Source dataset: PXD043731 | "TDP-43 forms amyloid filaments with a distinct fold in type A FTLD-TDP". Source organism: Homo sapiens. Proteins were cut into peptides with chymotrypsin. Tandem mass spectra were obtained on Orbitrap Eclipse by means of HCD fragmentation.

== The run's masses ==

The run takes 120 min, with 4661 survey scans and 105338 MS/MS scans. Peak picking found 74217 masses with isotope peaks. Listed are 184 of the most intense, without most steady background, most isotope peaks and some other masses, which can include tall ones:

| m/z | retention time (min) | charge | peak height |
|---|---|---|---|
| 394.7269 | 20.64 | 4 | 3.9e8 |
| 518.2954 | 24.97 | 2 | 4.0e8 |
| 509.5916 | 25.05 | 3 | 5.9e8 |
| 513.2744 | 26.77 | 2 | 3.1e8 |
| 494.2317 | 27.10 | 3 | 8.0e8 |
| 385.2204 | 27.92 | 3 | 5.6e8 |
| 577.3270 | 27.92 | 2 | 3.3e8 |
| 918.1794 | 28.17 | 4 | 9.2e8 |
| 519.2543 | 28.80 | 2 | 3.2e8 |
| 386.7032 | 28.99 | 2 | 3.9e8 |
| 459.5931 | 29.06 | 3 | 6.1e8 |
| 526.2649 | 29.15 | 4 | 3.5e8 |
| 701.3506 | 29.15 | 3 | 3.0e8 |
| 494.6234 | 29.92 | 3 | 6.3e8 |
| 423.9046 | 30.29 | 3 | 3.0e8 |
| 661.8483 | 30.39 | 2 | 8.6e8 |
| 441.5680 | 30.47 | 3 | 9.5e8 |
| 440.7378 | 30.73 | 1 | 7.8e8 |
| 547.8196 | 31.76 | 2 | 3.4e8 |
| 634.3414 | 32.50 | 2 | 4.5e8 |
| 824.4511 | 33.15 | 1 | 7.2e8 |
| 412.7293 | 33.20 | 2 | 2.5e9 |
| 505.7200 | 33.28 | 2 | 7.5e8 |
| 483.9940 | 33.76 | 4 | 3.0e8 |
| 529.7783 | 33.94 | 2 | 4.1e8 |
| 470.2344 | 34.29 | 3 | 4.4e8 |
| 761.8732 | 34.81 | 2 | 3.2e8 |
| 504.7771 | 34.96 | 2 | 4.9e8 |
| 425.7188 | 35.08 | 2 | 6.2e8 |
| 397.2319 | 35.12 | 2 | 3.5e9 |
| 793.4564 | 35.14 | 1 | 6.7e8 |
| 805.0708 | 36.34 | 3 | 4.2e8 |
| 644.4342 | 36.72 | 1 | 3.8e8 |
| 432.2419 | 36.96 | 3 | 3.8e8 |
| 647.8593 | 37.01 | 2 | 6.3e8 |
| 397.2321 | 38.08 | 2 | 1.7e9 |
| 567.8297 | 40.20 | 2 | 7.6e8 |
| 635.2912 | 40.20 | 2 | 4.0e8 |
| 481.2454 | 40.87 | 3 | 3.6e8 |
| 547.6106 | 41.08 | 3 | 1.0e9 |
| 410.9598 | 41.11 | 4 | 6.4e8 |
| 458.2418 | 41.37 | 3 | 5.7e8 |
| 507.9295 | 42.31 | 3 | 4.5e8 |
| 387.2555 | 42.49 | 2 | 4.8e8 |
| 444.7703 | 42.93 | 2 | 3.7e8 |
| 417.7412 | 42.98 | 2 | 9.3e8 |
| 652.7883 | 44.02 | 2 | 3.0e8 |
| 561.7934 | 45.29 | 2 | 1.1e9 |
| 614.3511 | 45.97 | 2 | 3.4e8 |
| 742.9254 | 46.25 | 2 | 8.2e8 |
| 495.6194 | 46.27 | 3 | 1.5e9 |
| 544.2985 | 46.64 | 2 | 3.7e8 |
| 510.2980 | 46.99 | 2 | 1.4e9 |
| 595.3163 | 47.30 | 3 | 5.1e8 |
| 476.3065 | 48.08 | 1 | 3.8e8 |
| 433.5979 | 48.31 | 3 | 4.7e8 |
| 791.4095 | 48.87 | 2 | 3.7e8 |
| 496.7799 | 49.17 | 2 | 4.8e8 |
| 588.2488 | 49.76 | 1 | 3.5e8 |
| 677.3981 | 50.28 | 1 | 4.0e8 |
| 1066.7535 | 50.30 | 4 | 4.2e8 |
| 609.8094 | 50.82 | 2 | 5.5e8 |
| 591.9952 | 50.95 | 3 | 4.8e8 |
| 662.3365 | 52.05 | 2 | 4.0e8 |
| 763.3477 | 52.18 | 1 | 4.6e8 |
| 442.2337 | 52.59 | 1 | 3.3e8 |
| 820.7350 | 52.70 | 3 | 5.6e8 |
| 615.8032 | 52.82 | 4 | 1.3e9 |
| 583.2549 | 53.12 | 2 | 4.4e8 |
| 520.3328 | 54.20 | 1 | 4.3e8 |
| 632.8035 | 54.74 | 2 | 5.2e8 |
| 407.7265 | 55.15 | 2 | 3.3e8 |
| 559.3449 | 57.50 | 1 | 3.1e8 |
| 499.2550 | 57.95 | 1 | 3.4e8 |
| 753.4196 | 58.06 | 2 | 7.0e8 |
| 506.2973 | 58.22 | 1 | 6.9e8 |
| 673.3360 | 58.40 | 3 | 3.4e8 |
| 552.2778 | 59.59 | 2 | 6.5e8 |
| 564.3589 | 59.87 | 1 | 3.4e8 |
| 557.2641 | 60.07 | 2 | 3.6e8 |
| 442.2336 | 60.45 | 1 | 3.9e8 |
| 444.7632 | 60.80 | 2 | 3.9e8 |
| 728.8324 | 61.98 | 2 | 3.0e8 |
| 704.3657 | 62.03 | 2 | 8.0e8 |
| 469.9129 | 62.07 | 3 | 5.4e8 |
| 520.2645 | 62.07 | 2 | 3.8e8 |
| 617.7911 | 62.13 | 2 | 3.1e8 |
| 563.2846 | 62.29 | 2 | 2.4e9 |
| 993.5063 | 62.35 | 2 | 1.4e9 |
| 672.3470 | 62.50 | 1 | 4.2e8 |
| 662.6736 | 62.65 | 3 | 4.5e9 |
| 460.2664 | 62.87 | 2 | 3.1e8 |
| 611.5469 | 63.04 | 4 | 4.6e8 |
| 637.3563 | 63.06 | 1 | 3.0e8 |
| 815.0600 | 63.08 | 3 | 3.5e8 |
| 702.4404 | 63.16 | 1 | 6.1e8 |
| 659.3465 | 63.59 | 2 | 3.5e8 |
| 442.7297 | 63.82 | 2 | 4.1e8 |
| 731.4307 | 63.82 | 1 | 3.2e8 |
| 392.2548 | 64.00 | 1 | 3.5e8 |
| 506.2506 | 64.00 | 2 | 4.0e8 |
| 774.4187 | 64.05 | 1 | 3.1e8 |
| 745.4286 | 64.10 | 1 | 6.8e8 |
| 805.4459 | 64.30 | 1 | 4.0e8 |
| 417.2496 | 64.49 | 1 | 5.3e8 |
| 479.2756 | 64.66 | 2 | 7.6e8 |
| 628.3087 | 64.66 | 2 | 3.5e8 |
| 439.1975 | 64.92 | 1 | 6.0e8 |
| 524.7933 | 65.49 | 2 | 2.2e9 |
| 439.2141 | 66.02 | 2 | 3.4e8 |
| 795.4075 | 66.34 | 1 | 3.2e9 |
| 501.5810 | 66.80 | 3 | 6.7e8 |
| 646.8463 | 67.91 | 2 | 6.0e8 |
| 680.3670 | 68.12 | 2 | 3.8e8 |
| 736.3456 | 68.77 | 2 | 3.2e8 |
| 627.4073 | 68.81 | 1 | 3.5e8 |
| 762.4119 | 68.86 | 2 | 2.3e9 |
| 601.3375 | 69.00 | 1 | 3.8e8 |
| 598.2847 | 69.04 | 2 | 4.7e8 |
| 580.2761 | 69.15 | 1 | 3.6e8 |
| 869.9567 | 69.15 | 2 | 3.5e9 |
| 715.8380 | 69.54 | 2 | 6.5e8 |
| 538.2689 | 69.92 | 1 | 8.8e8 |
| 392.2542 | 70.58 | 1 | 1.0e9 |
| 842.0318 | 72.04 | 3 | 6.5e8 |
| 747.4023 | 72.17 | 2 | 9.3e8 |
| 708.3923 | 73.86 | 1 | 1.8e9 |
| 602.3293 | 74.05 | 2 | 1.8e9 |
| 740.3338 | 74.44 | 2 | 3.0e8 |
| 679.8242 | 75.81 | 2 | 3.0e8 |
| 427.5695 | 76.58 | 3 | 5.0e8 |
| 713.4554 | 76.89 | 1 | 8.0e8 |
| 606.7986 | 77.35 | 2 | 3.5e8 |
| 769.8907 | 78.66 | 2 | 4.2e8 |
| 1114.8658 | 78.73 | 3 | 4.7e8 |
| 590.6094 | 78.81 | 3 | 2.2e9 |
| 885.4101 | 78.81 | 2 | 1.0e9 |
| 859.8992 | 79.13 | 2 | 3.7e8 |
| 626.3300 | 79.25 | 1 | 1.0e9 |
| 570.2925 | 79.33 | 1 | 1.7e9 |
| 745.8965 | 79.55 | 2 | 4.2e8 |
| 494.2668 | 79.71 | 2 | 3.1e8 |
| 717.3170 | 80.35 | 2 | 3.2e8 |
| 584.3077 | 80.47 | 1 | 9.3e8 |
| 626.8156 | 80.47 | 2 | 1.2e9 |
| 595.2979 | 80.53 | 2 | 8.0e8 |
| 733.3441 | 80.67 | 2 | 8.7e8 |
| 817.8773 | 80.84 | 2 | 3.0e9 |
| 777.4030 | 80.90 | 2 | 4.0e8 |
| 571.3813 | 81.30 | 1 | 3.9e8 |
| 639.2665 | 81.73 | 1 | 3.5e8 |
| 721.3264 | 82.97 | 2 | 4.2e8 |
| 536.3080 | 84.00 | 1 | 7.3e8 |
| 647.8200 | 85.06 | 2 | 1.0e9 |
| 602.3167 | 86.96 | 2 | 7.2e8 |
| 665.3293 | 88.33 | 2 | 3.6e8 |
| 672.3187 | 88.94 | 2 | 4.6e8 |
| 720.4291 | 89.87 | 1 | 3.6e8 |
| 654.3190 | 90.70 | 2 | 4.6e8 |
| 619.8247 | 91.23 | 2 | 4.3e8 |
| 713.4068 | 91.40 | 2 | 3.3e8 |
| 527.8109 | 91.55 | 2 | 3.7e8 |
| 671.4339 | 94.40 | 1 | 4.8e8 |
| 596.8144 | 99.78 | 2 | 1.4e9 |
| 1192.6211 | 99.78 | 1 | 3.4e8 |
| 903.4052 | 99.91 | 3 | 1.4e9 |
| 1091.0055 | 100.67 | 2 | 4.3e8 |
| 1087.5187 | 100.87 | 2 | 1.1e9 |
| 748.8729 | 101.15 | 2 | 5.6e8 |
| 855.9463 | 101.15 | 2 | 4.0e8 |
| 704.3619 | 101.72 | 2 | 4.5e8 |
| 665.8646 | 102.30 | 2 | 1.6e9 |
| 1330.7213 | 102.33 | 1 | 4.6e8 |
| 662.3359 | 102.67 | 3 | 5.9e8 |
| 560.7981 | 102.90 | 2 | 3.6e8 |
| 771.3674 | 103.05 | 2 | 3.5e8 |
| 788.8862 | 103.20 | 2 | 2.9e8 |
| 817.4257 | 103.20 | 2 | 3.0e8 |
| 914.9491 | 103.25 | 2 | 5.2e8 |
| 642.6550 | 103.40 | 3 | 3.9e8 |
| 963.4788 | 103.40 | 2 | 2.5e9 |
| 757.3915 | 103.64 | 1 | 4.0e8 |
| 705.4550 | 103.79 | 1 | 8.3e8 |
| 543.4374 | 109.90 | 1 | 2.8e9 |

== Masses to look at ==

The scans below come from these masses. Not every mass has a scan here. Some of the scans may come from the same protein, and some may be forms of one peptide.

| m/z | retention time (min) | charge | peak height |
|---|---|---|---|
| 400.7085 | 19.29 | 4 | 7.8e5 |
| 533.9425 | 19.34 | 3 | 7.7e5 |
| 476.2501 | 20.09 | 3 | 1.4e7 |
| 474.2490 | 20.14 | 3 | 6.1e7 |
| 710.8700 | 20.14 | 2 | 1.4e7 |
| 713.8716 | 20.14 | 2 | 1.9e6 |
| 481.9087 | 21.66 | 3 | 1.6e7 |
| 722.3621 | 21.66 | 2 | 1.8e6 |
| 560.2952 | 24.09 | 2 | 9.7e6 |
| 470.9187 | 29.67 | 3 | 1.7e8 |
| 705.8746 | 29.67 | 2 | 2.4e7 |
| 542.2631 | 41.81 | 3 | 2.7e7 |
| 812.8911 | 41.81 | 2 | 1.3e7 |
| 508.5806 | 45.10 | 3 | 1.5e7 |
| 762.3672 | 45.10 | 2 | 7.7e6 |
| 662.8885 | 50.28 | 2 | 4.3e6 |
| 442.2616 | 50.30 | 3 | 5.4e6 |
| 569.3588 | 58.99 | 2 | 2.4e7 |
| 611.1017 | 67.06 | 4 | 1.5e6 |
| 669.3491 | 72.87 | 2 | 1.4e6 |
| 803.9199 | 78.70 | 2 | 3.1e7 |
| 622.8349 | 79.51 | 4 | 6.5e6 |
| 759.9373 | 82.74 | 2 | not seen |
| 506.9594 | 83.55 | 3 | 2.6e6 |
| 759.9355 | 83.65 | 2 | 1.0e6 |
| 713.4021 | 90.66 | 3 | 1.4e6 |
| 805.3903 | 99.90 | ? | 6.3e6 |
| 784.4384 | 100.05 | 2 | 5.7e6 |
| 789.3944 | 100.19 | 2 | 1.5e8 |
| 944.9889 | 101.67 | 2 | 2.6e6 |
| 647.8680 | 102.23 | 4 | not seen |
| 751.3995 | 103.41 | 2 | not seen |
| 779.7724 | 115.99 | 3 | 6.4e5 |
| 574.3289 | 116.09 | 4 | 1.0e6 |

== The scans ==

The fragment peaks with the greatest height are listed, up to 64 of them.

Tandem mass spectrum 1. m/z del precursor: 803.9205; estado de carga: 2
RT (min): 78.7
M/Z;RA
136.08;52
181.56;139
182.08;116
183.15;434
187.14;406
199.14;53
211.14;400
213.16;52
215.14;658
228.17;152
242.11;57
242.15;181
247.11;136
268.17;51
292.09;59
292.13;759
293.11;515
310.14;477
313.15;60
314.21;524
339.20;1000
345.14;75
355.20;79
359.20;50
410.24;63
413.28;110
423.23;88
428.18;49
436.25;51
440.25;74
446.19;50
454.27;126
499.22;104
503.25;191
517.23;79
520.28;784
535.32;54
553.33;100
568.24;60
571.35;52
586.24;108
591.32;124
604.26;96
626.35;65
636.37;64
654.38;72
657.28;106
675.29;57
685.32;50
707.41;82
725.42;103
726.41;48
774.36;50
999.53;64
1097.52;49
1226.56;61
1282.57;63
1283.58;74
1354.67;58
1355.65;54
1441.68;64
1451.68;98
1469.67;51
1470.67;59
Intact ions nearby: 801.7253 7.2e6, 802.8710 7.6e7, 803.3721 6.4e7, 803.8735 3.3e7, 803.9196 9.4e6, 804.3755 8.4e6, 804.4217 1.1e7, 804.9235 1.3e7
Call: TIVVSATASDAAPLQY
Match probability: 0.99
From: ATP synthase F(1) complex subunit alpha, mitochondrial (ATP5F1A, P25705)
Assignments:
182.08 y1
310.14 y2
423.23 y3
520.28 y4
591.32 y5
215.14 b2
314.21 b3
413.28 b4
571.35 b6
292.13 y2-H2O
293.11 y2-NH3
503.25 y4-NH3
553.33 b6-H2O
654.38 b7-H2O
725.42 b8-H2O
187.14 a2
183.15 internal-PL-CO
199.14 internal-VV
211.14 internal-PL
213.16 internal-IV
242.15 internal-LQ
339.20 internal-PLQ
345.14 internal-ASDA
359.20 internal-VSAT
410.24 internal-APLQ
136.08 immonium Y

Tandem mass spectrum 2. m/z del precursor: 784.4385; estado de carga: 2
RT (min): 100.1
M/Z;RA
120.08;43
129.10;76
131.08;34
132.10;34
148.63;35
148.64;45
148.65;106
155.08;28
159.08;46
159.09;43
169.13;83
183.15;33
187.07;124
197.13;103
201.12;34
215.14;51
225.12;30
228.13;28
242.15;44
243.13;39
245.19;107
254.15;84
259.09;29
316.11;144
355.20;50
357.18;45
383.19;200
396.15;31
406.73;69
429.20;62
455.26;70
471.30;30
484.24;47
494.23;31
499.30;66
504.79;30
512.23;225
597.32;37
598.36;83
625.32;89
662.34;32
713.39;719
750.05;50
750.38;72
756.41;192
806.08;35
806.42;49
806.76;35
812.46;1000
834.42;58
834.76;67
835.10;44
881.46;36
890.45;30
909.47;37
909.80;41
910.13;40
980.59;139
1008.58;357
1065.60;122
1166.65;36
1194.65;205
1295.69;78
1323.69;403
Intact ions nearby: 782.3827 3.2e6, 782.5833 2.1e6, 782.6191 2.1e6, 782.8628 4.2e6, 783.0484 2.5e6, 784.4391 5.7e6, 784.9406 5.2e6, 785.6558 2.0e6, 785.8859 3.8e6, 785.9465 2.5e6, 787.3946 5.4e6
Call: RTGAIVDVPVGEELL
Match probability: 0.99
From: ATP synthase F(1) complex subunit alpha, mitochondrial (ATP5F1A, P25705)
Assignments:
132.10 y1
245.19 y2
756.41 y7
499.30 b5
598.36 b6
713.39 b7
812.46 b8
406.73 b8 2+
455.26 b9 2+
1008.58 b10
504.79 b10 2+
1065.60 b11
1194.65 b12
1323.69 b13
471.30 a5
980.59 a10
1166.65 a12
1295.69 a13
159.08 internal-TG
169.13 internal-VP-CO
187.07 internal-GE
197.13 internal-VP
215.14 internal-EL-CO
225.12 internal-EL-H2O
242.15 internal-GAI
243.13 internal-EL
254.15 internal-PVG
259.09 internal-EE
316.11 internal-GEE
383.19 internal-PVGE
429.20 internal-GEEL
512.23 internal-PVGEE
625.32 internal-PVGEEL

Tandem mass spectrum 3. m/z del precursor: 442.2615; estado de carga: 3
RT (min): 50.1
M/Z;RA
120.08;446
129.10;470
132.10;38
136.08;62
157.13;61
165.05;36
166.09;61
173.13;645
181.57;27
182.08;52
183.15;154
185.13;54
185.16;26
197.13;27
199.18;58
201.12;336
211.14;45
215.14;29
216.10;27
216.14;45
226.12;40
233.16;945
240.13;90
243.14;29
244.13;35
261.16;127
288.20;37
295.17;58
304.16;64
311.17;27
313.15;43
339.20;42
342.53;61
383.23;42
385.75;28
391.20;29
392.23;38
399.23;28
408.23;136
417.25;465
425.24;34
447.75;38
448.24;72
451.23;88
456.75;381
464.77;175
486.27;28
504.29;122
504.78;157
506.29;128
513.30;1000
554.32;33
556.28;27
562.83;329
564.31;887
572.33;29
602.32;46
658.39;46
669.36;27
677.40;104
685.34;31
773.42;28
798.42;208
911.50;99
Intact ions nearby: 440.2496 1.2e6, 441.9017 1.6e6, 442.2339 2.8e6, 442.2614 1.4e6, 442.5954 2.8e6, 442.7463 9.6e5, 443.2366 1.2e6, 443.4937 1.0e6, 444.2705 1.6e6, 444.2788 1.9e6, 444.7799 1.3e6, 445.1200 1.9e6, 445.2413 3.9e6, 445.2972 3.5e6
Call: SLVPIGRGQREL
Match probability: 0.99
From: ATP synthase F(1) complex subunit alpha, mitochondrial (ATP5F1A, P25705)
Assignments:
132.10 y1
417.25 y3
602.32 y5
408.23 y7 2+
464.77 y8 2+
513.30 y9 2+
342.53 y9 3+
562.83 y10 2+
201.12 b2
243.14 y2-H2O
399.23 y3-H2O
798.42 y7-NH3
911.50 y8-NH3
504.78 y9-NH3 2+
554.32 y10-NH3 2+
173.13 a2
183.15 internal-PI-CO
197.13 internal-VP
211.14 internal-PI

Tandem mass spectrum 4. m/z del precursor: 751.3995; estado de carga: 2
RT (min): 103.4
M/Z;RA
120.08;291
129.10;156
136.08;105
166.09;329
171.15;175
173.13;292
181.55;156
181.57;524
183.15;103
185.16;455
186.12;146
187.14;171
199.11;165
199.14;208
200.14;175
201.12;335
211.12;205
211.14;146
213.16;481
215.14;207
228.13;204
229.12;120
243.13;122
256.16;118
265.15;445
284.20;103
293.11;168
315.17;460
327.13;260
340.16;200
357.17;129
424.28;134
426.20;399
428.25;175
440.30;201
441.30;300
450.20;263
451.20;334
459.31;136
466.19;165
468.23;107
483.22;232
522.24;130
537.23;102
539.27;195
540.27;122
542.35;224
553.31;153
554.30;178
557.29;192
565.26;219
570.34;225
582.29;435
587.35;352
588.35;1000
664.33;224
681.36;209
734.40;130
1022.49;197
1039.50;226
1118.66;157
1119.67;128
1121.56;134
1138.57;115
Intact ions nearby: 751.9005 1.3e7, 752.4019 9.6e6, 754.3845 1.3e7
Call: SLNLEPDNVGVVVF
Match probability: 0.99
From: ATP synthase F(1) complex subunit alpha, mitochondrial (ATP5F1A, P25705)
Assignments:
166.09 y1
265.15 y2
201.12 b2
315.17 b3
428.25 b4
557.29 b5
1039.50 b10
1138.57 b11
540.27 b5-NH3
173.13 a2
256.16 internal-VGV
327.13 internal-PDN
357.17 internal-NLE
426.20 internal-PDNV
483.22 internal-PDNVG
582.29 internal-PDNVGV
120.08 immonium F

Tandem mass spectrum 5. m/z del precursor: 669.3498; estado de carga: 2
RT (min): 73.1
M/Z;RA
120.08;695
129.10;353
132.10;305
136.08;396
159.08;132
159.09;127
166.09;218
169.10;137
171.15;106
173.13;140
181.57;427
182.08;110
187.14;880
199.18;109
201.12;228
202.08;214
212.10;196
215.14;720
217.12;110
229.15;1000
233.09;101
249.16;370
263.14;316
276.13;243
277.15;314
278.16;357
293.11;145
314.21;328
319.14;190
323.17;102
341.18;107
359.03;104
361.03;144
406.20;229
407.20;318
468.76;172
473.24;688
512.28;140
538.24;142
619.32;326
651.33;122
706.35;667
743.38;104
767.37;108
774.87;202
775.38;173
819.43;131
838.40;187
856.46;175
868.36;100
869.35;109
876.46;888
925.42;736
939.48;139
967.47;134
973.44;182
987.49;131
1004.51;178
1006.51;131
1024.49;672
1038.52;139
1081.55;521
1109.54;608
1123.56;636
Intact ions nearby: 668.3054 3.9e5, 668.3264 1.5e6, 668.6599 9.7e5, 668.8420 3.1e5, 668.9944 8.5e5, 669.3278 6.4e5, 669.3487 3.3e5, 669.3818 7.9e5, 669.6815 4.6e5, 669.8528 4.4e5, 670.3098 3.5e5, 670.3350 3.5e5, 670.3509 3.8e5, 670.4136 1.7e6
Call: TIVVSATASDAAPL, carrying a sodium ion in place of a proton (+21.982 Da) at an undetermined site
Match probability: 0.90
From: ATP synthase F(1) complex subunit alpha, mitochondrial (ATP5F1A, P25705)
Assignments:
132.10 y1
229.15 y2
838.40 y9
925.42 y10
1024.49 y11
1123.56 y12
215.14 b2
314.21 b3
967.47 b10
1038.52 b11
1109.54 b12
187.14 a2
1081.55 a12

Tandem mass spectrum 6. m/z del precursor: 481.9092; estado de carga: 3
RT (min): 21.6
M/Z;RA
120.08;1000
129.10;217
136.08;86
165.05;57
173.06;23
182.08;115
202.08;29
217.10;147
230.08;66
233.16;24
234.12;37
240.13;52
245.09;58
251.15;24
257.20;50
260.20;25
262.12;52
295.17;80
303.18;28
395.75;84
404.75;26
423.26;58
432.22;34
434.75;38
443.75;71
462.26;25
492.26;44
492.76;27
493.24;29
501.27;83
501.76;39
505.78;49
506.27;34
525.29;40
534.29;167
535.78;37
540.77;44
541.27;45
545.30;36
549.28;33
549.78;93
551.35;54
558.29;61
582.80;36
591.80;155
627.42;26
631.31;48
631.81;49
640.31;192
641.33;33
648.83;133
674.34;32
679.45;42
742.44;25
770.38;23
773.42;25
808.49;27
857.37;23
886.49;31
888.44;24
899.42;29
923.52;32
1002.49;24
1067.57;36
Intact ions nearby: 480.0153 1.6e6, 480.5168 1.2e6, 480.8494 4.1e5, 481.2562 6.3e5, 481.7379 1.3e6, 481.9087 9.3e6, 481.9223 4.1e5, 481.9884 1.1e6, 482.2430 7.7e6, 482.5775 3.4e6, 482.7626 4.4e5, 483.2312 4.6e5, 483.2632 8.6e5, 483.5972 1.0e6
Call: FNDGSDEKKKLY
Match probability: 0.99
From: ATP synthase F(1) complex subunit alpha, mitochondrial (ATP5F1A, P25705)
Assignments:
182.08 y1
295.17 y2
423.26 y3
551.35 y4
679.45 y5
808.49 y6
404.75 y6 2+
923.52 y7
462.26 y7 2+
505.78 y8 2+
1067.57 y9
534.29 y9 2+
591.80 y10 2+
648.83 y11 2+
262.12 b2
395.75 y6-H2O 2+
525.29 y9-H2O 2+
582.80 y10-H2O 2+
640.31 y11-NH3 2+
245.09 b2-NH3
234.12 a2
173.06 internal-DG
202.08 internal-ND-CO
230.08 internal-ND
257.20 internal-KK
501.27 internal-DEKK
120.08 immonium F
136.08 immonium Y

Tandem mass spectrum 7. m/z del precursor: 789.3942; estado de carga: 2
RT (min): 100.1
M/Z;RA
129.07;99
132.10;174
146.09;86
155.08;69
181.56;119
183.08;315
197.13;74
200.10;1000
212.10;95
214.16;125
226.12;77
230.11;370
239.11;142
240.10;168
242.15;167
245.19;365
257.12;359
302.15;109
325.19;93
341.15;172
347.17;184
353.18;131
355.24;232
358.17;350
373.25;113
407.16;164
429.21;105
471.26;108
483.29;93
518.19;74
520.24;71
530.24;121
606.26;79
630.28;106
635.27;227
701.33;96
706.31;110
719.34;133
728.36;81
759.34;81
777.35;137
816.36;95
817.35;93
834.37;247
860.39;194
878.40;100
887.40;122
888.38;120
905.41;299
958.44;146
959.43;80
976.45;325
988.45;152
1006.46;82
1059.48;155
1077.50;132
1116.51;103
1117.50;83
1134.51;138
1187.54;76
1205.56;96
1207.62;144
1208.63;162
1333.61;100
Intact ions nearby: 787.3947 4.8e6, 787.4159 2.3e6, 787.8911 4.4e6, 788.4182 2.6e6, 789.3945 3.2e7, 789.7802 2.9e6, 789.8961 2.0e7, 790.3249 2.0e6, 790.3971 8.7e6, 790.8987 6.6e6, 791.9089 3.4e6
Call: AQFGSDLDAATQQLL
Match probability: 0.99
From: ATP synthase F(1) complex subunit alpha, mitochondrial (ATP5F1A, P25705)
Assignments:
132.10 y1
245.19 y2
373.25 y3
200.10 b2
347.17 b3
606.26 b6
719.34 b7
834.37 b8
905.41 b9
976.45 b10
1077.50 b11
1205.56 b12
1333.61 b13
355.24 y3-H2O
483.29 y4-H2O
183.08 b2-NH3
701.33 b7-H2O
816.36 b8-H2O
817.35 b8-NH3
887.40 b9-H2O
888.38 b9-NH3
958.44 b10-H2O
959.43 b10-NH3
1059.48 b11-H2O
1187.54 b12-H2O
212.10 internal-TQ-H2O
214.16 internal-QL-CO
230.11 internal-TQ
242.15 internal-QL
257.12 internal-QQ
358.17 internal-TQQ
407.16 internal-FGSD
429.21 internal-ATQQ
471.26 internal-TQQL

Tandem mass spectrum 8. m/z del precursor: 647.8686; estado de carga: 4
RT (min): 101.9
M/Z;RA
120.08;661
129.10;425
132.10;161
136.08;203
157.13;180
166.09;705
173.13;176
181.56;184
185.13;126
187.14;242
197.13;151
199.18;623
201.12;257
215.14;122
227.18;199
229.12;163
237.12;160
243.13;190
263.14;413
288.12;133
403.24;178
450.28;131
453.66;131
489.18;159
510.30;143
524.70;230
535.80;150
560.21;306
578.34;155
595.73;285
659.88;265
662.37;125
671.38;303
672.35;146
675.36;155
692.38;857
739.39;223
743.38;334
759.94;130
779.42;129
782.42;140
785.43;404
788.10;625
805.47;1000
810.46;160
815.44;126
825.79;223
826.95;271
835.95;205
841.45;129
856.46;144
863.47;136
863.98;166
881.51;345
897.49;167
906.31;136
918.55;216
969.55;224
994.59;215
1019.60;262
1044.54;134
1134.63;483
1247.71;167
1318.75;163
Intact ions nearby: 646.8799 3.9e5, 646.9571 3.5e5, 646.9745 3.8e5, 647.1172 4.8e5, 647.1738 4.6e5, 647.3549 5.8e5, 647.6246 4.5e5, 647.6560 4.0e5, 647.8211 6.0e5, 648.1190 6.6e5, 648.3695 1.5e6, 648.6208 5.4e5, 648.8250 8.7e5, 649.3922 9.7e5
Call: IIGDRQTGKTSIAIDTIINQKRF
Match probability: 0.99
From: ATP synthase F(1) complex subunit alpha, mitochondrial (ATP5F1A, P25705)
Assignments:
166.09 y1
450.28 y3
578.34 y4
692.38 y5
805.47 y6
403.24 y6 2+
918.55 y7
1019.60 y8
510.30 y8 2+
1134.63 y9
1247.71 y10
1318.75 y11
659.88 y11 2+
759.94 y13 2+
810.46 y14 2+
788.10 y21 3+
825.79 y22 3+
227.18 b2
841.45 b8
969.55 b9
535.80 b10 2+
671.38 b13 2+
785.43 b15 2+
835.95 b16 2+
675.36 y5-NH3
662.37 b13-H2O 2+
826.95 b16-H2O 2+
199.18 a2
157.13 internal-IA-CO
173.13 internal-SI-CO
185.13 internal-IA
187.14 internal-TI-CO
197.13 internal-TI-H2O
201.12 internal-SI
215.14 internal-TI
229.12 internal-ID
120.08 immonium F

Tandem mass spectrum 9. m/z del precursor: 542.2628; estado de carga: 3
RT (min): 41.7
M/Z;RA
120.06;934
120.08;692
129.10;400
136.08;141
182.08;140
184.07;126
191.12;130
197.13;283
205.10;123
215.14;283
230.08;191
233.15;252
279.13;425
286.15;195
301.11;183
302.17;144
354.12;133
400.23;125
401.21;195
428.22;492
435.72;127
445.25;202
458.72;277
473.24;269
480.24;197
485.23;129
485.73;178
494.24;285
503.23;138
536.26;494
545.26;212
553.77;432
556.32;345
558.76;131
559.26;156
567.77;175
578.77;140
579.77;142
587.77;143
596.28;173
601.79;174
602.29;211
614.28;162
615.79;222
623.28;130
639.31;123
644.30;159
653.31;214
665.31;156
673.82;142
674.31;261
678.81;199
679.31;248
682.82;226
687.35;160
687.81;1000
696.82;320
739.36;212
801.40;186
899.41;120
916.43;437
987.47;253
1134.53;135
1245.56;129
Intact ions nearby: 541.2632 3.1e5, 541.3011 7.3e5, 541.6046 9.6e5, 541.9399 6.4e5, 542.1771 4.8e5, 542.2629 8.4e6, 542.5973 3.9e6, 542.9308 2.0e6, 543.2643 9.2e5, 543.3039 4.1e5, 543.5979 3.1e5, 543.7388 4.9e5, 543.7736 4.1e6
Call: ERAAKMNDAFGGGSLT
Match probability: 0.99
From: ATP synthase F(1) complex subunit alpha, mitochondrial (ATP5F1A, P25705)
Assignments:
120.06 y1
233.15 y2
286.15 b2
428.22 b4
556.32 b5
687.35 b6
801.40 b7
401.21 b7 2+
916.43 b8
458.72 b8 2+
987.47 b9
494.24 b9 2+
1134.53 b10
567.77 b10 2+
596.28 b11 2+
653.31 b13 2+
696.82 b14 2+
215.14 y2-H2O
302.17 y3-H2O
473.24 y6-H2O
739.36 y15-H2O 2+
899.41 b8-NH3
485.23 b9-H2O 2+
485.73 b9-NH3 2+
558.76 b10-H2O 2+
559.26 b10-NH3 2+
587.77 b11-NH3 2+
615.79 b12-H2O 2+
644.30 b13-H2O 2+
687.81 b14-H2O 2+
400.23 a4
536.26 parent-H2O 3+
205.10 internal-FG
230.08 internal-ND
301.11 internal-NDA
120.08 immonium F

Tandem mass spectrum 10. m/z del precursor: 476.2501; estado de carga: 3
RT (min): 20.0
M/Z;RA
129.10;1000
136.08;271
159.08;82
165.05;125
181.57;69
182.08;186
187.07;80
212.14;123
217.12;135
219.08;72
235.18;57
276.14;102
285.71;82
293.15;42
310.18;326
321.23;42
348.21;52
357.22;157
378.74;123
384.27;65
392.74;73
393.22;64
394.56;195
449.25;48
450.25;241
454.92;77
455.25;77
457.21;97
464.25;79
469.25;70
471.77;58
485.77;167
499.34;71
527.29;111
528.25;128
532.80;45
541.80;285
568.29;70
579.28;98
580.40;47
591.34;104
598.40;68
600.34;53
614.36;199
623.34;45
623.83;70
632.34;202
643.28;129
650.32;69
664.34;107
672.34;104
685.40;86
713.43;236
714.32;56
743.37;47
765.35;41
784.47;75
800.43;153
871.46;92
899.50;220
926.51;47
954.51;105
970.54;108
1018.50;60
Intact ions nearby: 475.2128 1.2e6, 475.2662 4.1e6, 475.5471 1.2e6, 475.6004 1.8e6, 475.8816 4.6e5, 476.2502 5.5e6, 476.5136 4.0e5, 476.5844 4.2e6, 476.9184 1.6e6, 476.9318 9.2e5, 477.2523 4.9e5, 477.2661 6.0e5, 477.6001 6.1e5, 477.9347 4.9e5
Call: VKRLTDADAM[Oxidation]KY
Match probability: 0.99
From: ATP synthase F(1) complex subunit alpha, mitochondrial (ATP5F1A, P25705)
Assignments:
182.08 y1
310.18 y2
457.21 y3
528.25 y4
643.28 y5
714.32 y6
664.34 y11 2+
384.27 b3
598.40 b5
713.43 b6
357.22 b6 2+
784.47 b7
392.74 b7 2+
899.50 b8
450.25 b8 2+
970.54 b9
485.77 b9 2+
623.34 b11 2+
293.15 y2-NH3
393.22 y3-CH4SO
464.25 y4-CH4SO
579.28 y5-CH4SO
650.32 y6-CH4SO
765.35 y7-CH4SO
632.34 y11-CH4SO 2+
580.40 b5-H2O
348.21 b6-H2O 2+
454.92 parent-CH4SO 3+
499.34 internal-KRLT
136.08 immonium Y
455.25 parent-CH4SO 3+ isotope

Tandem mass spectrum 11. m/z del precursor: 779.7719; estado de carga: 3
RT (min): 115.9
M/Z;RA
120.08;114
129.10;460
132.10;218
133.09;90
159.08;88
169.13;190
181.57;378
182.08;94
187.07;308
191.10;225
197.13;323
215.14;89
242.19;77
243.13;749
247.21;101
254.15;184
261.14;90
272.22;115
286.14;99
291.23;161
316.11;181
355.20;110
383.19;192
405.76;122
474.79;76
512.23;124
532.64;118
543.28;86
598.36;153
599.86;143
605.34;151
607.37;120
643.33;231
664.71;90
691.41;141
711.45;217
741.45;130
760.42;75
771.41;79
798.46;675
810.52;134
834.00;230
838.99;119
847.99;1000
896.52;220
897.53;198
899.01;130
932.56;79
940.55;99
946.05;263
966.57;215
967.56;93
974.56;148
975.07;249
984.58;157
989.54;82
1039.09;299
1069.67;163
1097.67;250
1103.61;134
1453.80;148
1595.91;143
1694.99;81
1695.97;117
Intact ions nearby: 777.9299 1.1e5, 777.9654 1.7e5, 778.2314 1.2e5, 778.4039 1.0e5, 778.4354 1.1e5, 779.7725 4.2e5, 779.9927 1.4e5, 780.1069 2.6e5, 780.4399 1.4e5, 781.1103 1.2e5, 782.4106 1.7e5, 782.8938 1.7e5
Call: IKEGDIVKRTGAIVDVPVGEEL
Match probability: 0.90
From: ATP synthase F(1) complex subunit alpha, mitochondrial (ATP5F1A, P25705)
Assignments:
132.10 y1
261.14 y2
643.33 y6
242.19 b2
543.28 b5
691.41 b13 2+
1595.91 b15
798.46 b15 2+
1694.99 b16
847.99 b16 2+
896.52 b17 2+
946.05 b18 2+
974.56 b19 2+
1039.09 b20 2+
1103.61 b21 2+
243.13 y2-H2O
838.99 b16-H2O 2+
254.15 internal-PVG
286.14 internal-GDI
316.11 internal-GEE
383.19 internal-PVGE
512.23 internal-PVGEE
975.07 b19 2+ isotope

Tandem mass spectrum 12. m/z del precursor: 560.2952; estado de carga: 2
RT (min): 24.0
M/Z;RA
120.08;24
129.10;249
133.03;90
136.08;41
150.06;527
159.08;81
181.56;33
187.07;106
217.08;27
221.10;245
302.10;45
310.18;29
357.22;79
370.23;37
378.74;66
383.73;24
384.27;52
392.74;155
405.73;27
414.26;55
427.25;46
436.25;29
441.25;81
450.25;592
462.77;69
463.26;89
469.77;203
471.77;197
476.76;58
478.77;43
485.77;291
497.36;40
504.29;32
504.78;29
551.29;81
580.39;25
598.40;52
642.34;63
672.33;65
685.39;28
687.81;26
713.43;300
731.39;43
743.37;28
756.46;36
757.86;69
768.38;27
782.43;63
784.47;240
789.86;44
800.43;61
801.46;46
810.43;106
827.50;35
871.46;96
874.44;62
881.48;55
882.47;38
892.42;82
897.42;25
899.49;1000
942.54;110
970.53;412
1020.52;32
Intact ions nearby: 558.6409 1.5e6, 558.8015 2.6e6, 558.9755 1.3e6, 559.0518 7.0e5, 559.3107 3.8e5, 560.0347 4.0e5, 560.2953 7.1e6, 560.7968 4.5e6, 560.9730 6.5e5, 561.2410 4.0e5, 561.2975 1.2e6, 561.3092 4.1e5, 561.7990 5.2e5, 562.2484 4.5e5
Relative to scan 10, this peptide measures about 307.15 Da lighter. The peaks in common include that scan's b6, b6 2+, b7, b7 2+, b8, b8 2+, b9 and b9 2+. Moved by the same mass: scan 10's y3 to 150.06 (y1 here), y4 to 221.10 (y2 here).
Call: VKRLTDADAM
Match probability: 0.99
From: ATP synthase F(1) complex subunit alpha, mitochondrial (ATP5F1A, P25705)
Assignments:
150.06 y1
221.10 y2
892.42 y8
1020.52 y9
384.27 b3
497.36 b4
598.40 b5
713.43 b6
357.22 b6 2+
784.47 b7
392.74 b7 2+
899.49 b8
450.25 b8 2+
970.53 b9
485.77 b9 2+
580.39 b5-H2O
383.73 b7-H2O 2+
881.48 b8-H2O
882.47 b8-NH3
441.25 b8-H2O 2+
476.76 b9-H2O 2+
942.54 a9
551.29 parent-H2O 2+
159.08 internal-DA-CO
187.07 internal-DA
217.08 internal-TD
302.10 internal-DAD

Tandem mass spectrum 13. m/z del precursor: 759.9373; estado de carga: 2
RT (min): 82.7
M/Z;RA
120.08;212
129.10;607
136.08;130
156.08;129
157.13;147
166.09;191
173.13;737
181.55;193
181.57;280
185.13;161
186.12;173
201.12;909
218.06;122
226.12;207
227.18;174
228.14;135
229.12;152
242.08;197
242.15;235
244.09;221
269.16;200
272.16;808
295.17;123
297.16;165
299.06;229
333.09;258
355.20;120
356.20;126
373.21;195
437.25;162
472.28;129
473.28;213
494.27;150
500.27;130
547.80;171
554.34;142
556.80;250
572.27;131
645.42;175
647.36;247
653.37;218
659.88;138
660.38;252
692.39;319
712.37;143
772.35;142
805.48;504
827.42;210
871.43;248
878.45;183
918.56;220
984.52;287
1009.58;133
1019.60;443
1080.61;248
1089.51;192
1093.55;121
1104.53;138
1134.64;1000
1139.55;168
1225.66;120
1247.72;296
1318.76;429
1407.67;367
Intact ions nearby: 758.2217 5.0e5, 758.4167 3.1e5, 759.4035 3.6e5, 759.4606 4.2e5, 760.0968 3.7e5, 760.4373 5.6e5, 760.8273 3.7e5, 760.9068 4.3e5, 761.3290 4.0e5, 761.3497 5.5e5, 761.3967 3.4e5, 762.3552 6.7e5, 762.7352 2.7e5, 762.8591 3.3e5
Relative to scan 8, this peptide measures about 1069.59 Da lighter. The peaks in common include that scan's y5, y6, y7, y8, y9, y10, y11 and y11 2+.
Call: SIAIDTIINQKRF
Match probability: 0.99
From: ATP synthase F(1) complex subunit alpha, mitochondrial (ATP5F1A, P25705)
Assignments:
166.09 y1
692.39 y5
805.48 y6
918.56 y7
1019.60 y8
1134.64 y9
1247.72 y10
1318.76 y11
659.88 y11 2+
201.12 b2
272.16 b3
500.27 b5
173.13 a2
472.28 a5
356.20 internal-INQ
120.08 immonium F

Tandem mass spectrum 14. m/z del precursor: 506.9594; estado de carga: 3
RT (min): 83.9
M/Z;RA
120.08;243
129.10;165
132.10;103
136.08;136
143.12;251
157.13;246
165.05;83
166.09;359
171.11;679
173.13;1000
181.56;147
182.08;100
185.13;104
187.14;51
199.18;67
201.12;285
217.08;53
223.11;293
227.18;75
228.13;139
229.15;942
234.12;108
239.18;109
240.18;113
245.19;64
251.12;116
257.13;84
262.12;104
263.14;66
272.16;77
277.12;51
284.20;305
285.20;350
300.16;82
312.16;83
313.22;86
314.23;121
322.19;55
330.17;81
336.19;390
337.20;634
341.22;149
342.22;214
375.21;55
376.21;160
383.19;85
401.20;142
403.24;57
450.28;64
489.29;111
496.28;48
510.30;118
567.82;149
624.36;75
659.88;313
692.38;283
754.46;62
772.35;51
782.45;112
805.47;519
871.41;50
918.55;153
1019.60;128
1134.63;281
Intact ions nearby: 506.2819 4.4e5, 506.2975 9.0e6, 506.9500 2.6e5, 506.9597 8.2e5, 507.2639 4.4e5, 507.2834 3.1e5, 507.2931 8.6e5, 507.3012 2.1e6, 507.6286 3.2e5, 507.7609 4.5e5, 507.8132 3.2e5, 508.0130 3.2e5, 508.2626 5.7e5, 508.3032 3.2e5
Same neutral mass as scan 13, at another charge. The peaks in common include scan 13's b3, y1, y5, y6, y7, y8, y9 and y11 2+.
Call: SIAIDTIINQKRF
Match probability: 0.99
From: ATP synthase F(1) complex subunit alpha, mitochondrial (ATP5F1A, P25705)
Assignments:
166.09 y1
322.19 y2
450.28 y3
692.38 y5
805.47 y6
403.24 y6 2+
918.55 y7
1019.60 y8
510.30 y8 2+
1134.63 y9
567.82 y9 2+
624.36 y10 2+
659.88 y11 2+
201.12 b2
272.16 b3
173.13 a2
300.16 internal-AID
312.16 internal-IDT-H2O
330.17 internal-IDT
341.22 internal-IIN
401.20 internal-AIDT
120.08 immonium F

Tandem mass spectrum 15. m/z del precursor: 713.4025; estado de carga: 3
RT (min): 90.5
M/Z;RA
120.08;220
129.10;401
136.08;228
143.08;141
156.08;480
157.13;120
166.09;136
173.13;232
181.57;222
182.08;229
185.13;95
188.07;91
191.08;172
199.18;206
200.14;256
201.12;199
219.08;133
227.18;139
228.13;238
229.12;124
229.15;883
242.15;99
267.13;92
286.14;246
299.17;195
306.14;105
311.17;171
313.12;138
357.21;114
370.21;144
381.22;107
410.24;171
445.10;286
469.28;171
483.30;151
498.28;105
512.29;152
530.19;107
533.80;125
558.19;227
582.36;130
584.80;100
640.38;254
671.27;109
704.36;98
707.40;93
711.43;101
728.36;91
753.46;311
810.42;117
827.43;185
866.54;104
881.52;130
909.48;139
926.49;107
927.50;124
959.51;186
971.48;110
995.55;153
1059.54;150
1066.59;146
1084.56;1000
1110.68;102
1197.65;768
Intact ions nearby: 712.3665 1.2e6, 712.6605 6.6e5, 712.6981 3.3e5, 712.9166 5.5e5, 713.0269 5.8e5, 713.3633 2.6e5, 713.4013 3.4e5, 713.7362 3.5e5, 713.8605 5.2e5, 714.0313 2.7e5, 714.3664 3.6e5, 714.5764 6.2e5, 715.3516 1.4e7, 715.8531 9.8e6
Call: LGRVVDALGNAIDGKGPIGSKT
Match probability: 0.90
From: ATP synthase F(1) complex subunit alpha, mitochondrial (ATP5F1A, P25705)
Assignments:
959.51 y10
640.38 b6
711.43 b7
881.52 b9
995.55 b10
498.28 b10 2+
1066.59 b11
533.80 b11 2+
707.40 parent-H2O 3+

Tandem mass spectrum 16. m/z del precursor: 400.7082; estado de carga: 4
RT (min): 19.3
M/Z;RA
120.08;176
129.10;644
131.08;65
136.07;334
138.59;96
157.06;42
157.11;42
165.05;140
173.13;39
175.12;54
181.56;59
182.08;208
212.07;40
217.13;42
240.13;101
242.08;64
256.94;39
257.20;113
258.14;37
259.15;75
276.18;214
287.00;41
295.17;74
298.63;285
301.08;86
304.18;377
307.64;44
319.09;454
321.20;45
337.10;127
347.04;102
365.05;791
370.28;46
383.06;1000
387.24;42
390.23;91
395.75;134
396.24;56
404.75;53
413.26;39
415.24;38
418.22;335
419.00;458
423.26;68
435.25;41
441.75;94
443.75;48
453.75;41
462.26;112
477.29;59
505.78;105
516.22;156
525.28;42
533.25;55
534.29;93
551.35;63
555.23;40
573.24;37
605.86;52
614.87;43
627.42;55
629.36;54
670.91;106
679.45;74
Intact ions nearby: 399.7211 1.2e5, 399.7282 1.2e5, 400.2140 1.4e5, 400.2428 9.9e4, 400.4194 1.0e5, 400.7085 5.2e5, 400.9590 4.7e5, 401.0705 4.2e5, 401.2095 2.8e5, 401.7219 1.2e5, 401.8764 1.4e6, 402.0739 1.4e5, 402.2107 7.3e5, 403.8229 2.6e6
Against scan 6, this peptide measures about 156.10 Da heavier. Shared peaks include that scan's y2, y3, y4, y5, y6 2+, y7 2+, y8 2+ and y9 2+. Moved by the same mass: that scan's b2 to 418.22 (b3 here).
Call: RFNDGSDEKKKLY
Match probability: 0.99
From: ATP synthase F(1) complex subunit alpha, mitochondrial (ATP5F1A, P25705)
Assignments:
182.08 y1
295.17 y2
423.26 y3
551.35 y4
276.18 y4 2+
679.45 y5
404.75 y6 2+
462.26 y7 2+
505.78 y8 2+
534.29 y9 2+
304.18 b2
418.22 b3
533.25 b4
395.75 y6-H2O 2+
453.75 y7-NH3 2+
525.28 y9-H2O 2+
516.22 b4-NH3
573.24 b5-NH3
390.23 a3
370.28 internal-KKL
120.08 immonium F
136.07 immonium Y

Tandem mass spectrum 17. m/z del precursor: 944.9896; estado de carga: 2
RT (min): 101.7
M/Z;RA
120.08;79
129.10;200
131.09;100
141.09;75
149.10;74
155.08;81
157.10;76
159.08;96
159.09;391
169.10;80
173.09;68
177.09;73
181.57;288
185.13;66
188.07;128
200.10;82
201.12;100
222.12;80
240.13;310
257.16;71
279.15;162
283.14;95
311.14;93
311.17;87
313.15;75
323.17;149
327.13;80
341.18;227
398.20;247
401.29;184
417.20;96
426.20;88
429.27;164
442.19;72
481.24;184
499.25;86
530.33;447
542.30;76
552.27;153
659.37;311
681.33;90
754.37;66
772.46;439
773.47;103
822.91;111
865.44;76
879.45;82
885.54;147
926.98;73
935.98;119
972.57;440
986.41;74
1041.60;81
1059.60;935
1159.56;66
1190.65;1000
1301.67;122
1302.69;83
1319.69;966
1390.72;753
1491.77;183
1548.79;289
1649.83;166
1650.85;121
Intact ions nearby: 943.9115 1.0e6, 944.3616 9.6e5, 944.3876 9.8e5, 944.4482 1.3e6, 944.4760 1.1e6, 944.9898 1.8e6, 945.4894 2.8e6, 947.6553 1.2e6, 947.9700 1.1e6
Call: [Gln->pyro-Glu]-QKTGTAEMSSILEERIL
Match probability: 0.99
From: ATP synthase F(1) complex subunit alpha, mitochondrial (ATP5F1A, P25705)
Assignments:
401.29 y3
530.33 y4
659.37 y5
772.46 y6
885.54 y7
972.57 y8
1059.60 y9
1190.65 y10
1319.69 y11
1390.72 y12
1491.77 y13
1548.79 y14
1649.83 y15
240.13 b2
341.18 b3
398.20 b4
499.25 b5
822.91 b15 2+
879.45 b16 2+
1041.60 y9-H2O
1301.67 y11-H2O
222.12 b2-H2O
323.17 b3-H2O
481.24 b5-H2O
552.27 b6-H2O
935.98 parent-H2O 2+
155.08 internal-TA-H2O
159.08 internal-TG
173.09 internal-TA
201.12 internal-SI

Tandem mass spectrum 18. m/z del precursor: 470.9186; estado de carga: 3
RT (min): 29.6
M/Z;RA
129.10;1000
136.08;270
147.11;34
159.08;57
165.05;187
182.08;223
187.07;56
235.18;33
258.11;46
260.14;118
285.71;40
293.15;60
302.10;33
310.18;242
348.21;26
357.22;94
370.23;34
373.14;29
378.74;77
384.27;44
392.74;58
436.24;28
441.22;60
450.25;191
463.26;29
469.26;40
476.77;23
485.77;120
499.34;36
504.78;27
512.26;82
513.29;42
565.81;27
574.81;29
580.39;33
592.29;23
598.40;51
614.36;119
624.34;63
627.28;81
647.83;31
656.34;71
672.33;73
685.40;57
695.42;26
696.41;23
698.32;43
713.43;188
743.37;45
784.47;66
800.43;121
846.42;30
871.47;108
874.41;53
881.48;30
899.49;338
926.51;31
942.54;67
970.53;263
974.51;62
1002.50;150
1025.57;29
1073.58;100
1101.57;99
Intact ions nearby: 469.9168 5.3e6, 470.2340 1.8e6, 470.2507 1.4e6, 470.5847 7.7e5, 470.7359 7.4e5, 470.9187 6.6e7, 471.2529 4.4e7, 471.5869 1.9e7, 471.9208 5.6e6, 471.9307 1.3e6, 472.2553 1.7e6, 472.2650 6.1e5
Against scan 10, the neutral mass is about 15.99 Da lighter. Recurring here: that scan's b7, b7 2+, b8, b8 2+, b9, b9 2+, y1 and y2. Moved by the same mass, divided by the ion's charge: that scan's y3 to 441.22, y4 to 512.26, y5 to 627.28, y6 to 698.32, y11 2+ to 656.34.
Call: VKRLTDADAMKY
Match probability: 0.99
From: ATP synthase F(1) complex subunit alpha, mitochondrial (ATP5F1A, P25705)
Assignments:
182.08 y1
310.18 y2
441.22 y3
512.26 y4
627.28 y5
698.32 y6
592.29 y10 2+
656.34 y11 2+
384.27 b3
598.40 b5
713.43 b6
357.22 b6 2+
784.47 b7
392.74 b7 2+
899.49 b8
450.25 b8 2+
970.53 b9
485.77 b9 2+
1101.57 b10
293.15 y2-NH3
647.83 y11-NH3 2+
580.39 b5-H2O
695.42 b6-H2O
696.41 b6-NH3
348.21 b6-H2O 2+
881.48 b8-H2O
476.77 b9-H2O 2+
942.54 a9
1073.58 a10
159.08 internal-DA-CO
187.07 internal-DA
258.11 internal-ADA
260.14 internal-MK
302.10 internal-DAD
373.14 internal-DADA
499.34 internal-KRLT
136.08 immonium Y

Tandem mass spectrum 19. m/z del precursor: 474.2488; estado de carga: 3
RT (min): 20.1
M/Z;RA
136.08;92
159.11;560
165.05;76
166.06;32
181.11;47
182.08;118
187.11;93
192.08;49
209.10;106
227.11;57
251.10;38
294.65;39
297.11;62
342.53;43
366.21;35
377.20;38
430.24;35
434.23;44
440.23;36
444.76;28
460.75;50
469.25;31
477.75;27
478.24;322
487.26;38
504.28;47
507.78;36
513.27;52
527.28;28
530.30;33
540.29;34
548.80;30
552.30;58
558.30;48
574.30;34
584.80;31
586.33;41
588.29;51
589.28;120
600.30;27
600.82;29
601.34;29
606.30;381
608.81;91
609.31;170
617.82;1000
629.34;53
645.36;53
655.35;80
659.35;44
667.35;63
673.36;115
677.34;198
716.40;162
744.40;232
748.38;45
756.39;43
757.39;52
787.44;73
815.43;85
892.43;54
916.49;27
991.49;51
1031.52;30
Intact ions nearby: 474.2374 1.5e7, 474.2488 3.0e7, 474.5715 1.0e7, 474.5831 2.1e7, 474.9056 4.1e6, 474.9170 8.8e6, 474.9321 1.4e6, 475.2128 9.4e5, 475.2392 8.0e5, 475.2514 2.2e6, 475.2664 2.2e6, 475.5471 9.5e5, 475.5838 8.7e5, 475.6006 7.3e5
Call: SVSRVGSAAQTRAM
Match probability: 0.99
From: ATP synthase F(1) complex subunit alpha, mitochondrial (ATP5F1A, P25705)
Assignments:
377.20 y3
478.24 y4
606.30 y5
677.34 y6
748.38 y7
892.43 y9
991.49 y10
574.30 y11 2+
617.82 y12 2+
667.35 y13 2+
187.11 b2
430.24 b4
586.33 b6
673.36 b7
744.40 b8
815.43 b9
588.29 y5-H2O
589.28 y5-NH3
294.65 y5-H2O 2+
608.81 y12-H2O 2+
609.31 y12-NH3 2+
655.35 b7-H2O
159.11 a2
716.40 a8
787.44 a9

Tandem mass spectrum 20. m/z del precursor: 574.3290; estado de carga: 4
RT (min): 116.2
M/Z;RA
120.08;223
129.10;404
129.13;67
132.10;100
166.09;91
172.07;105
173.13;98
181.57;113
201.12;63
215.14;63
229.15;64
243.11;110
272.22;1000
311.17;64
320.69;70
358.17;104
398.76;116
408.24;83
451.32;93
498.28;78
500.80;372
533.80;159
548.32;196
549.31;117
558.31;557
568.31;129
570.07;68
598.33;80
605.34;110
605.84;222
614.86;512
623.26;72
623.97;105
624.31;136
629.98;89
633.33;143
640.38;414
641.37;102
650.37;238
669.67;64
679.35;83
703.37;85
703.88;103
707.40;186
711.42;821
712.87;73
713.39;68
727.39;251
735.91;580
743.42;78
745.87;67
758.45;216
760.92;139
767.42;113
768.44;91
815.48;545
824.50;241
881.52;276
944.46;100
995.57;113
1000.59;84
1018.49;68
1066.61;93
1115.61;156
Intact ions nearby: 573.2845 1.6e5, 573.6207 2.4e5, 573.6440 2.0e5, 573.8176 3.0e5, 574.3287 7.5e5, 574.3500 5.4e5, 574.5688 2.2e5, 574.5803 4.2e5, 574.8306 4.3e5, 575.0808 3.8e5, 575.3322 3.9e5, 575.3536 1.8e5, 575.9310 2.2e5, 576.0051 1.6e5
Compared with scan 15, the neutral mass is about 156.10 Da heavier. Recurring here: that scan's b6, b7, b9, b10, b10 2+, b11 and b11 2+. Shifted by that mass: that scan's y10 to 1115.61 (y11 here).
Call: LGRVVDALGNAIDGKGPIGSKTR
Match probability: 0.99
From: ATP synthase F(1) complex subunit alpha, mitochondrial (ATP5F1A, P25705)
Assignments:
548.32 y5
758.45 y7
815.48 y8
408.24 y8 2+
1000.59 y10
500.80 y10 2+
1115.61 y11
558.31 y11 2+
614.86 y12 2+
650.37 y13 2+
707.40 y14 2+
735.91 y15 2+
640.38 b6
320.69 b6 2+
711.42 b7
824.50 b8
881.52 b9
995.57 b10
498.28 b10 2+
1066.61 b11
533.80 b11 2+
549.31 y11-H2O 2+
605.84 y12-H2O 2+
641.37 y13-H2O 2+
727.39 y15-NH3 2+
570.07 parent-NH3 4+
172.07 internal-GN
243.11 internal-GNA
358.17 internal-DGKG

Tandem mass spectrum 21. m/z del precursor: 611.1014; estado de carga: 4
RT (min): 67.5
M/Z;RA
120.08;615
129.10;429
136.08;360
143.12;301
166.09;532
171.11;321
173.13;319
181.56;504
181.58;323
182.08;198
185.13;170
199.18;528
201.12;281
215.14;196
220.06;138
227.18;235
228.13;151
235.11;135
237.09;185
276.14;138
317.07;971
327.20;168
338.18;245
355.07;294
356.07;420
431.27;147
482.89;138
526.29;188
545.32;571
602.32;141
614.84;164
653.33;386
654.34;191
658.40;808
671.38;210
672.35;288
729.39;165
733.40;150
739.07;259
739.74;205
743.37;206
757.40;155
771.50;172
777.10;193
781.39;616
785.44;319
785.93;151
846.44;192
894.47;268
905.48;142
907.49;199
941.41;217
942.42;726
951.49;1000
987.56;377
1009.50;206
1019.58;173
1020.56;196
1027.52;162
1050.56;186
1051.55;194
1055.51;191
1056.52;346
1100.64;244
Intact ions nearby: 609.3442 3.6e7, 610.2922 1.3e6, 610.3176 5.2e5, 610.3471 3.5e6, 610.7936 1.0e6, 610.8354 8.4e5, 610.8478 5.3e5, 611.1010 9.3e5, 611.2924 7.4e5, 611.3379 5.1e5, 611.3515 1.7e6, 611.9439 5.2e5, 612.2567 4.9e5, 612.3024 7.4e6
Relative to scan 8, the neutral mass is about 147.07 Da lighter. The peaks in common include that scan's b2, b13 2+ and b15 2+. Shifted by that mass: that scan's y4 to 431.27 (y3 here), y5 to 545.32 (y4 here), y6 to 658.40 (y5 here), y9 to 987.56 (y8 here), y10 to 1100.64 (y9 here).
Call: IIGDRQTGKTSIAIDTIINQKR
Match probability: 0.90
From: ATP synthase F(1) complex subunit alpha, mitochondrial (ATP5F1A, P25705)
Assignments:
431.27 y3
545.32 y4
658.40 y5
987.56 y8
1100.64 y9
739.07 y20 3+
227.18 b2
671.38 b13 2+
785.44 b15 2+
199.18 a2

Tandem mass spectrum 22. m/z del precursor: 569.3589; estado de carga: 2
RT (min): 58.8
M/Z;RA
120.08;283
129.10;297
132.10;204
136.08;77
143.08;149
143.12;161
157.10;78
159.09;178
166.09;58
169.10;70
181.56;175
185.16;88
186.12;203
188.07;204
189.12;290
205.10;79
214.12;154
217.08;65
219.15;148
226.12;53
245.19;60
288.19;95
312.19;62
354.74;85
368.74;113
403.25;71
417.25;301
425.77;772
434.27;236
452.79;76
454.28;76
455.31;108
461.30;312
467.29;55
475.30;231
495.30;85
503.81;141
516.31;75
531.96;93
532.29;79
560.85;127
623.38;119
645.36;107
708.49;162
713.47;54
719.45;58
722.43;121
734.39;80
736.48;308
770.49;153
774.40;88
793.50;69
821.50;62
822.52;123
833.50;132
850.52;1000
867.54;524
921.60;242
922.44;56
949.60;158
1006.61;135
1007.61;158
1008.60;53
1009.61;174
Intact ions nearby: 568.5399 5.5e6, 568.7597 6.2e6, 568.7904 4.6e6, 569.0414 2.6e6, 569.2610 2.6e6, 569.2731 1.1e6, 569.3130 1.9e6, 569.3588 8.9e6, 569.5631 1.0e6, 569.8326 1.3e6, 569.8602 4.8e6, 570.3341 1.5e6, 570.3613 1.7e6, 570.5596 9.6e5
Call: KGIRPAINVGL
Match probability: 0.99
From: ATP synthase F(1) complex subunit alpha, mitochondrial (ATP5F1A, P25705)
Assignments:
132.10 y1
189.12 y2
288.19 y3
1009.61 y10
186.12 b2
455.31 b4
736.48 b7
850.52 b8
425.77 b8 2+
949.60 b9
475.30 b9 2+
1006.61 b10
503.81 b10 2+
169.10 b2-NH3
719.45 b7-NH3
833.50 b8-NH3
417.25 b8-NH3 2+
495.30 b10-NH3 2+
708.49 a7
921.60 a9
560.85 parent-NH3 2+
129.10 internal-VG-CO
157.10 internal-VG
214.12 internal-NV

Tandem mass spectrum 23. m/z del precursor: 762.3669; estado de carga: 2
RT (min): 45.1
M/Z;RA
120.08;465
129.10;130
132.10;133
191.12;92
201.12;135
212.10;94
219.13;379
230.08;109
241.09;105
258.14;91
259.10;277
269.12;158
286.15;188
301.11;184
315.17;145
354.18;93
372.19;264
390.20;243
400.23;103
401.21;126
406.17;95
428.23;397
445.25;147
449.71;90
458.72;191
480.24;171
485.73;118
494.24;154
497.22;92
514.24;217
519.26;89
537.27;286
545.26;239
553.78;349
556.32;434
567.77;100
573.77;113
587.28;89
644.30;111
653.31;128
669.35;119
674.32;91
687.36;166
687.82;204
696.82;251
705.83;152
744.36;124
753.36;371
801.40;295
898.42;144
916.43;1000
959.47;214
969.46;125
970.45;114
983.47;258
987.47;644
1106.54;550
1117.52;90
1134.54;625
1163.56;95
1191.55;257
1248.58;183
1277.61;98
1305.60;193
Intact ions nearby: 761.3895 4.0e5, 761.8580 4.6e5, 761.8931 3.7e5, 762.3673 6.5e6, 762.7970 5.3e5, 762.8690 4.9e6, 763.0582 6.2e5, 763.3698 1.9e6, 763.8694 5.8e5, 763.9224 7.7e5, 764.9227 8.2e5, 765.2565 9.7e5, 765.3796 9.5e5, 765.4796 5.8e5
Relative to scan 9, the neutral mass is about 101.05 Da lighter. The peaks in common include that scan's b8, b8 2+, b9, b9 2+, b10, b10 2+, b13 2+ and b14 2+. Shifted by that mass: that scan's y2 to 132.10 (y1 here).
Call: ERAAKMNDAFGGGSL
Match probability: 0.99
From: ATP synthase F(1) complex subunit alpha, mitochondrial (ATP5F1A, P25705)
Assignments:
132.10 y1
219.13 y2
390.20 y5
537.27 y6
286.15 b2
428.23 b4
556.32 b5
687.36 b6
801.40 b7
401.21 b7 2+
916.43 b8
458.72 b8 2+
987.47 b9
494.24 b9 2+
1134.54 b10
567.77 b10 2+
1191.55 b11
1248.58 b12
1305.60 b13
653.31 b13 2+
696.82 b14 2+
201.12 y2-H2O
258.14 y3-H2O
315.17 y4-H2O
372.19 y5-H2O
519.26 y6-H2O
269.12 b2-NH3
669.35 b6-H2O
898.42 b8-H2O
449.71 b8-H2O 2+
969.46 b9-H2O
970.45 b9-NH3
485.73 b9-NH3 2+
1117.52 b10-NH3
587.28 b11-H2O 2+
644.30 b13-H2O 2+
687.82 b14-H2O 2+
400.23 a4
959.47 a9
1106.54 a10
1163.56 a11
1277.61 a13
753.36 parent-H2O 2+
230.08 internal-ND
259.10 internal-GGGS
301.11 internal-NDA
120.08 immonium F

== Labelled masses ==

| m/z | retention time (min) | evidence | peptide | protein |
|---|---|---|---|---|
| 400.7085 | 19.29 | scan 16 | RFNDGSDEKKKLY | ATP5F1A |
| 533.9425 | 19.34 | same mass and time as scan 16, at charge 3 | RFNDGSDEKKKLY | ATP5F1A |
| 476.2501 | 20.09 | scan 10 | VKRLTDADAM[Oxidation]KY | ATP5F1A |
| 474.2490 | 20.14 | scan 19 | SVSRVGSAAQTRAM | ATP5F1A |
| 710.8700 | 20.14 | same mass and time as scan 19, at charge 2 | SVSRVGSAAQTRAM | ATP5F1A |
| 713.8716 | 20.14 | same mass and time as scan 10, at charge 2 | VKRLTDADAM[Oxidation]KY | ATP5F1A |
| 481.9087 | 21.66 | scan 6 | FNDGSDEKKKLY | ATP5F1A |
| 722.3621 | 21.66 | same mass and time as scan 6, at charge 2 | FNDGSDEKKKLY | ATP5F1A |
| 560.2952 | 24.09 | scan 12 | VKRLTDADAM | ATP5F1A |
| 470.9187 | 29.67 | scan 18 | VKRLTDADAMKY | ATP5F1A |
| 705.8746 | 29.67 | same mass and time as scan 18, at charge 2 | VKRLTDADAMKY | ATP5F1A |
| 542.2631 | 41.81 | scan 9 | ERAAKMNDAFGGGSLT | ATP5F1A |
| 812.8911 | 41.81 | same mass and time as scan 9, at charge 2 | ERAAKMNDAFGGGSLT | ATP5F1A |
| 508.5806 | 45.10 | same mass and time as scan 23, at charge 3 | ERAAKMNDAFGGGSL | ATP5F1A |
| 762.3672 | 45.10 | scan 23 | ERAAKMNDAFGGGSL | ATP5F1A |
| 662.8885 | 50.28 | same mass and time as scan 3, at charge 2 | SLVPIGRGQREL | ATP5F1A |
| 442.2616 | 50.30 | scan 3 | SLVPIGRGQREL | ATP5F1A |
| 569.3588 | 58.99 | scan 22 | KGIRPAINVGL | ATP5F1A |
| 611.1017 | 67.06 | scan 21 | IIGDRQTGKTSIAIDTIINQKR | ATP5F1A |
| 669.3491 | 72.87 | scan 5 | TIVVSATASDAAPL plus a sodium ion in place of a proton (+21.982 Da), site not determined | ATP5F1A |
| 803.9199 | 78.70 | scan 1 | TIVVSATASDAAPLQY | ATP5F1A |
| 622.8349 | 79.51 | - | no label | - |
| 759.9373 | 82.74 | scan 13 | SIAIDTIINQKRF | ATP5F1A |
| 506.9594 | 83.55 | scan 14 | SIAIDTIINQKRF | ATP5F1A |
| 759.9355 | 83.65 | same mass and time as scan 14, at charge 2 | SIAIDTIINQKRF | ATP5F1A |
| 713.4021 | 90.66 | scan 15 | LGRVVDALGNAIDGKGPIGSKT | ATP5F1A |
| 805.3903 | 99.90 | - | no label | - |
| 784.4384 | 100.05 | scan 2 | RTGAIVDVPVGEELL | ATP5F1A |
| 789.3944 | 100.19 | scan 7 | AQFGSDLDAATQQLL | ATP5F1A |
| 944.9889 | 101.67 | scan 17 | [Gln->pyro-Glu]-QKTGTAEMSSILEERIL | ATP5F1A |
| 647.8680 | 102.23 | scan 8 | IIGDRQTGKTSIAIDTIINQKRF | ATP5F1A |
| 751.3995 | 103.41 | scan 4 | SLNLEPDNVGVVVF | ATP5F1A |
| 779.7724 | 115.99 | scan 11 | IKEGDIVKRTGAIVDVPVGEEL | ATP5F1A |
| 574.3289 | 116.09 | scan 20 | LGRVVDALGNAIDGKGPIGSKTR | ATP5F1A |

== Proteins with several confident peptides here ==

- Scans 1, 2, 3, 4, 5, 6, 7, 8, 9, 10, 11, 12, 13, 14, 15, 16, 17, 18, 19, 20, 21, 22 and 23: 21 peptides of ATP synthase F(1) complex subunit alpha, mitochondrial (ATP5F1A, P25705). These scans cover residues 44-60, 106-119, 125-169, 198-243, 260-287, 350-365, 402-426 and 447-461 of its 553 residues.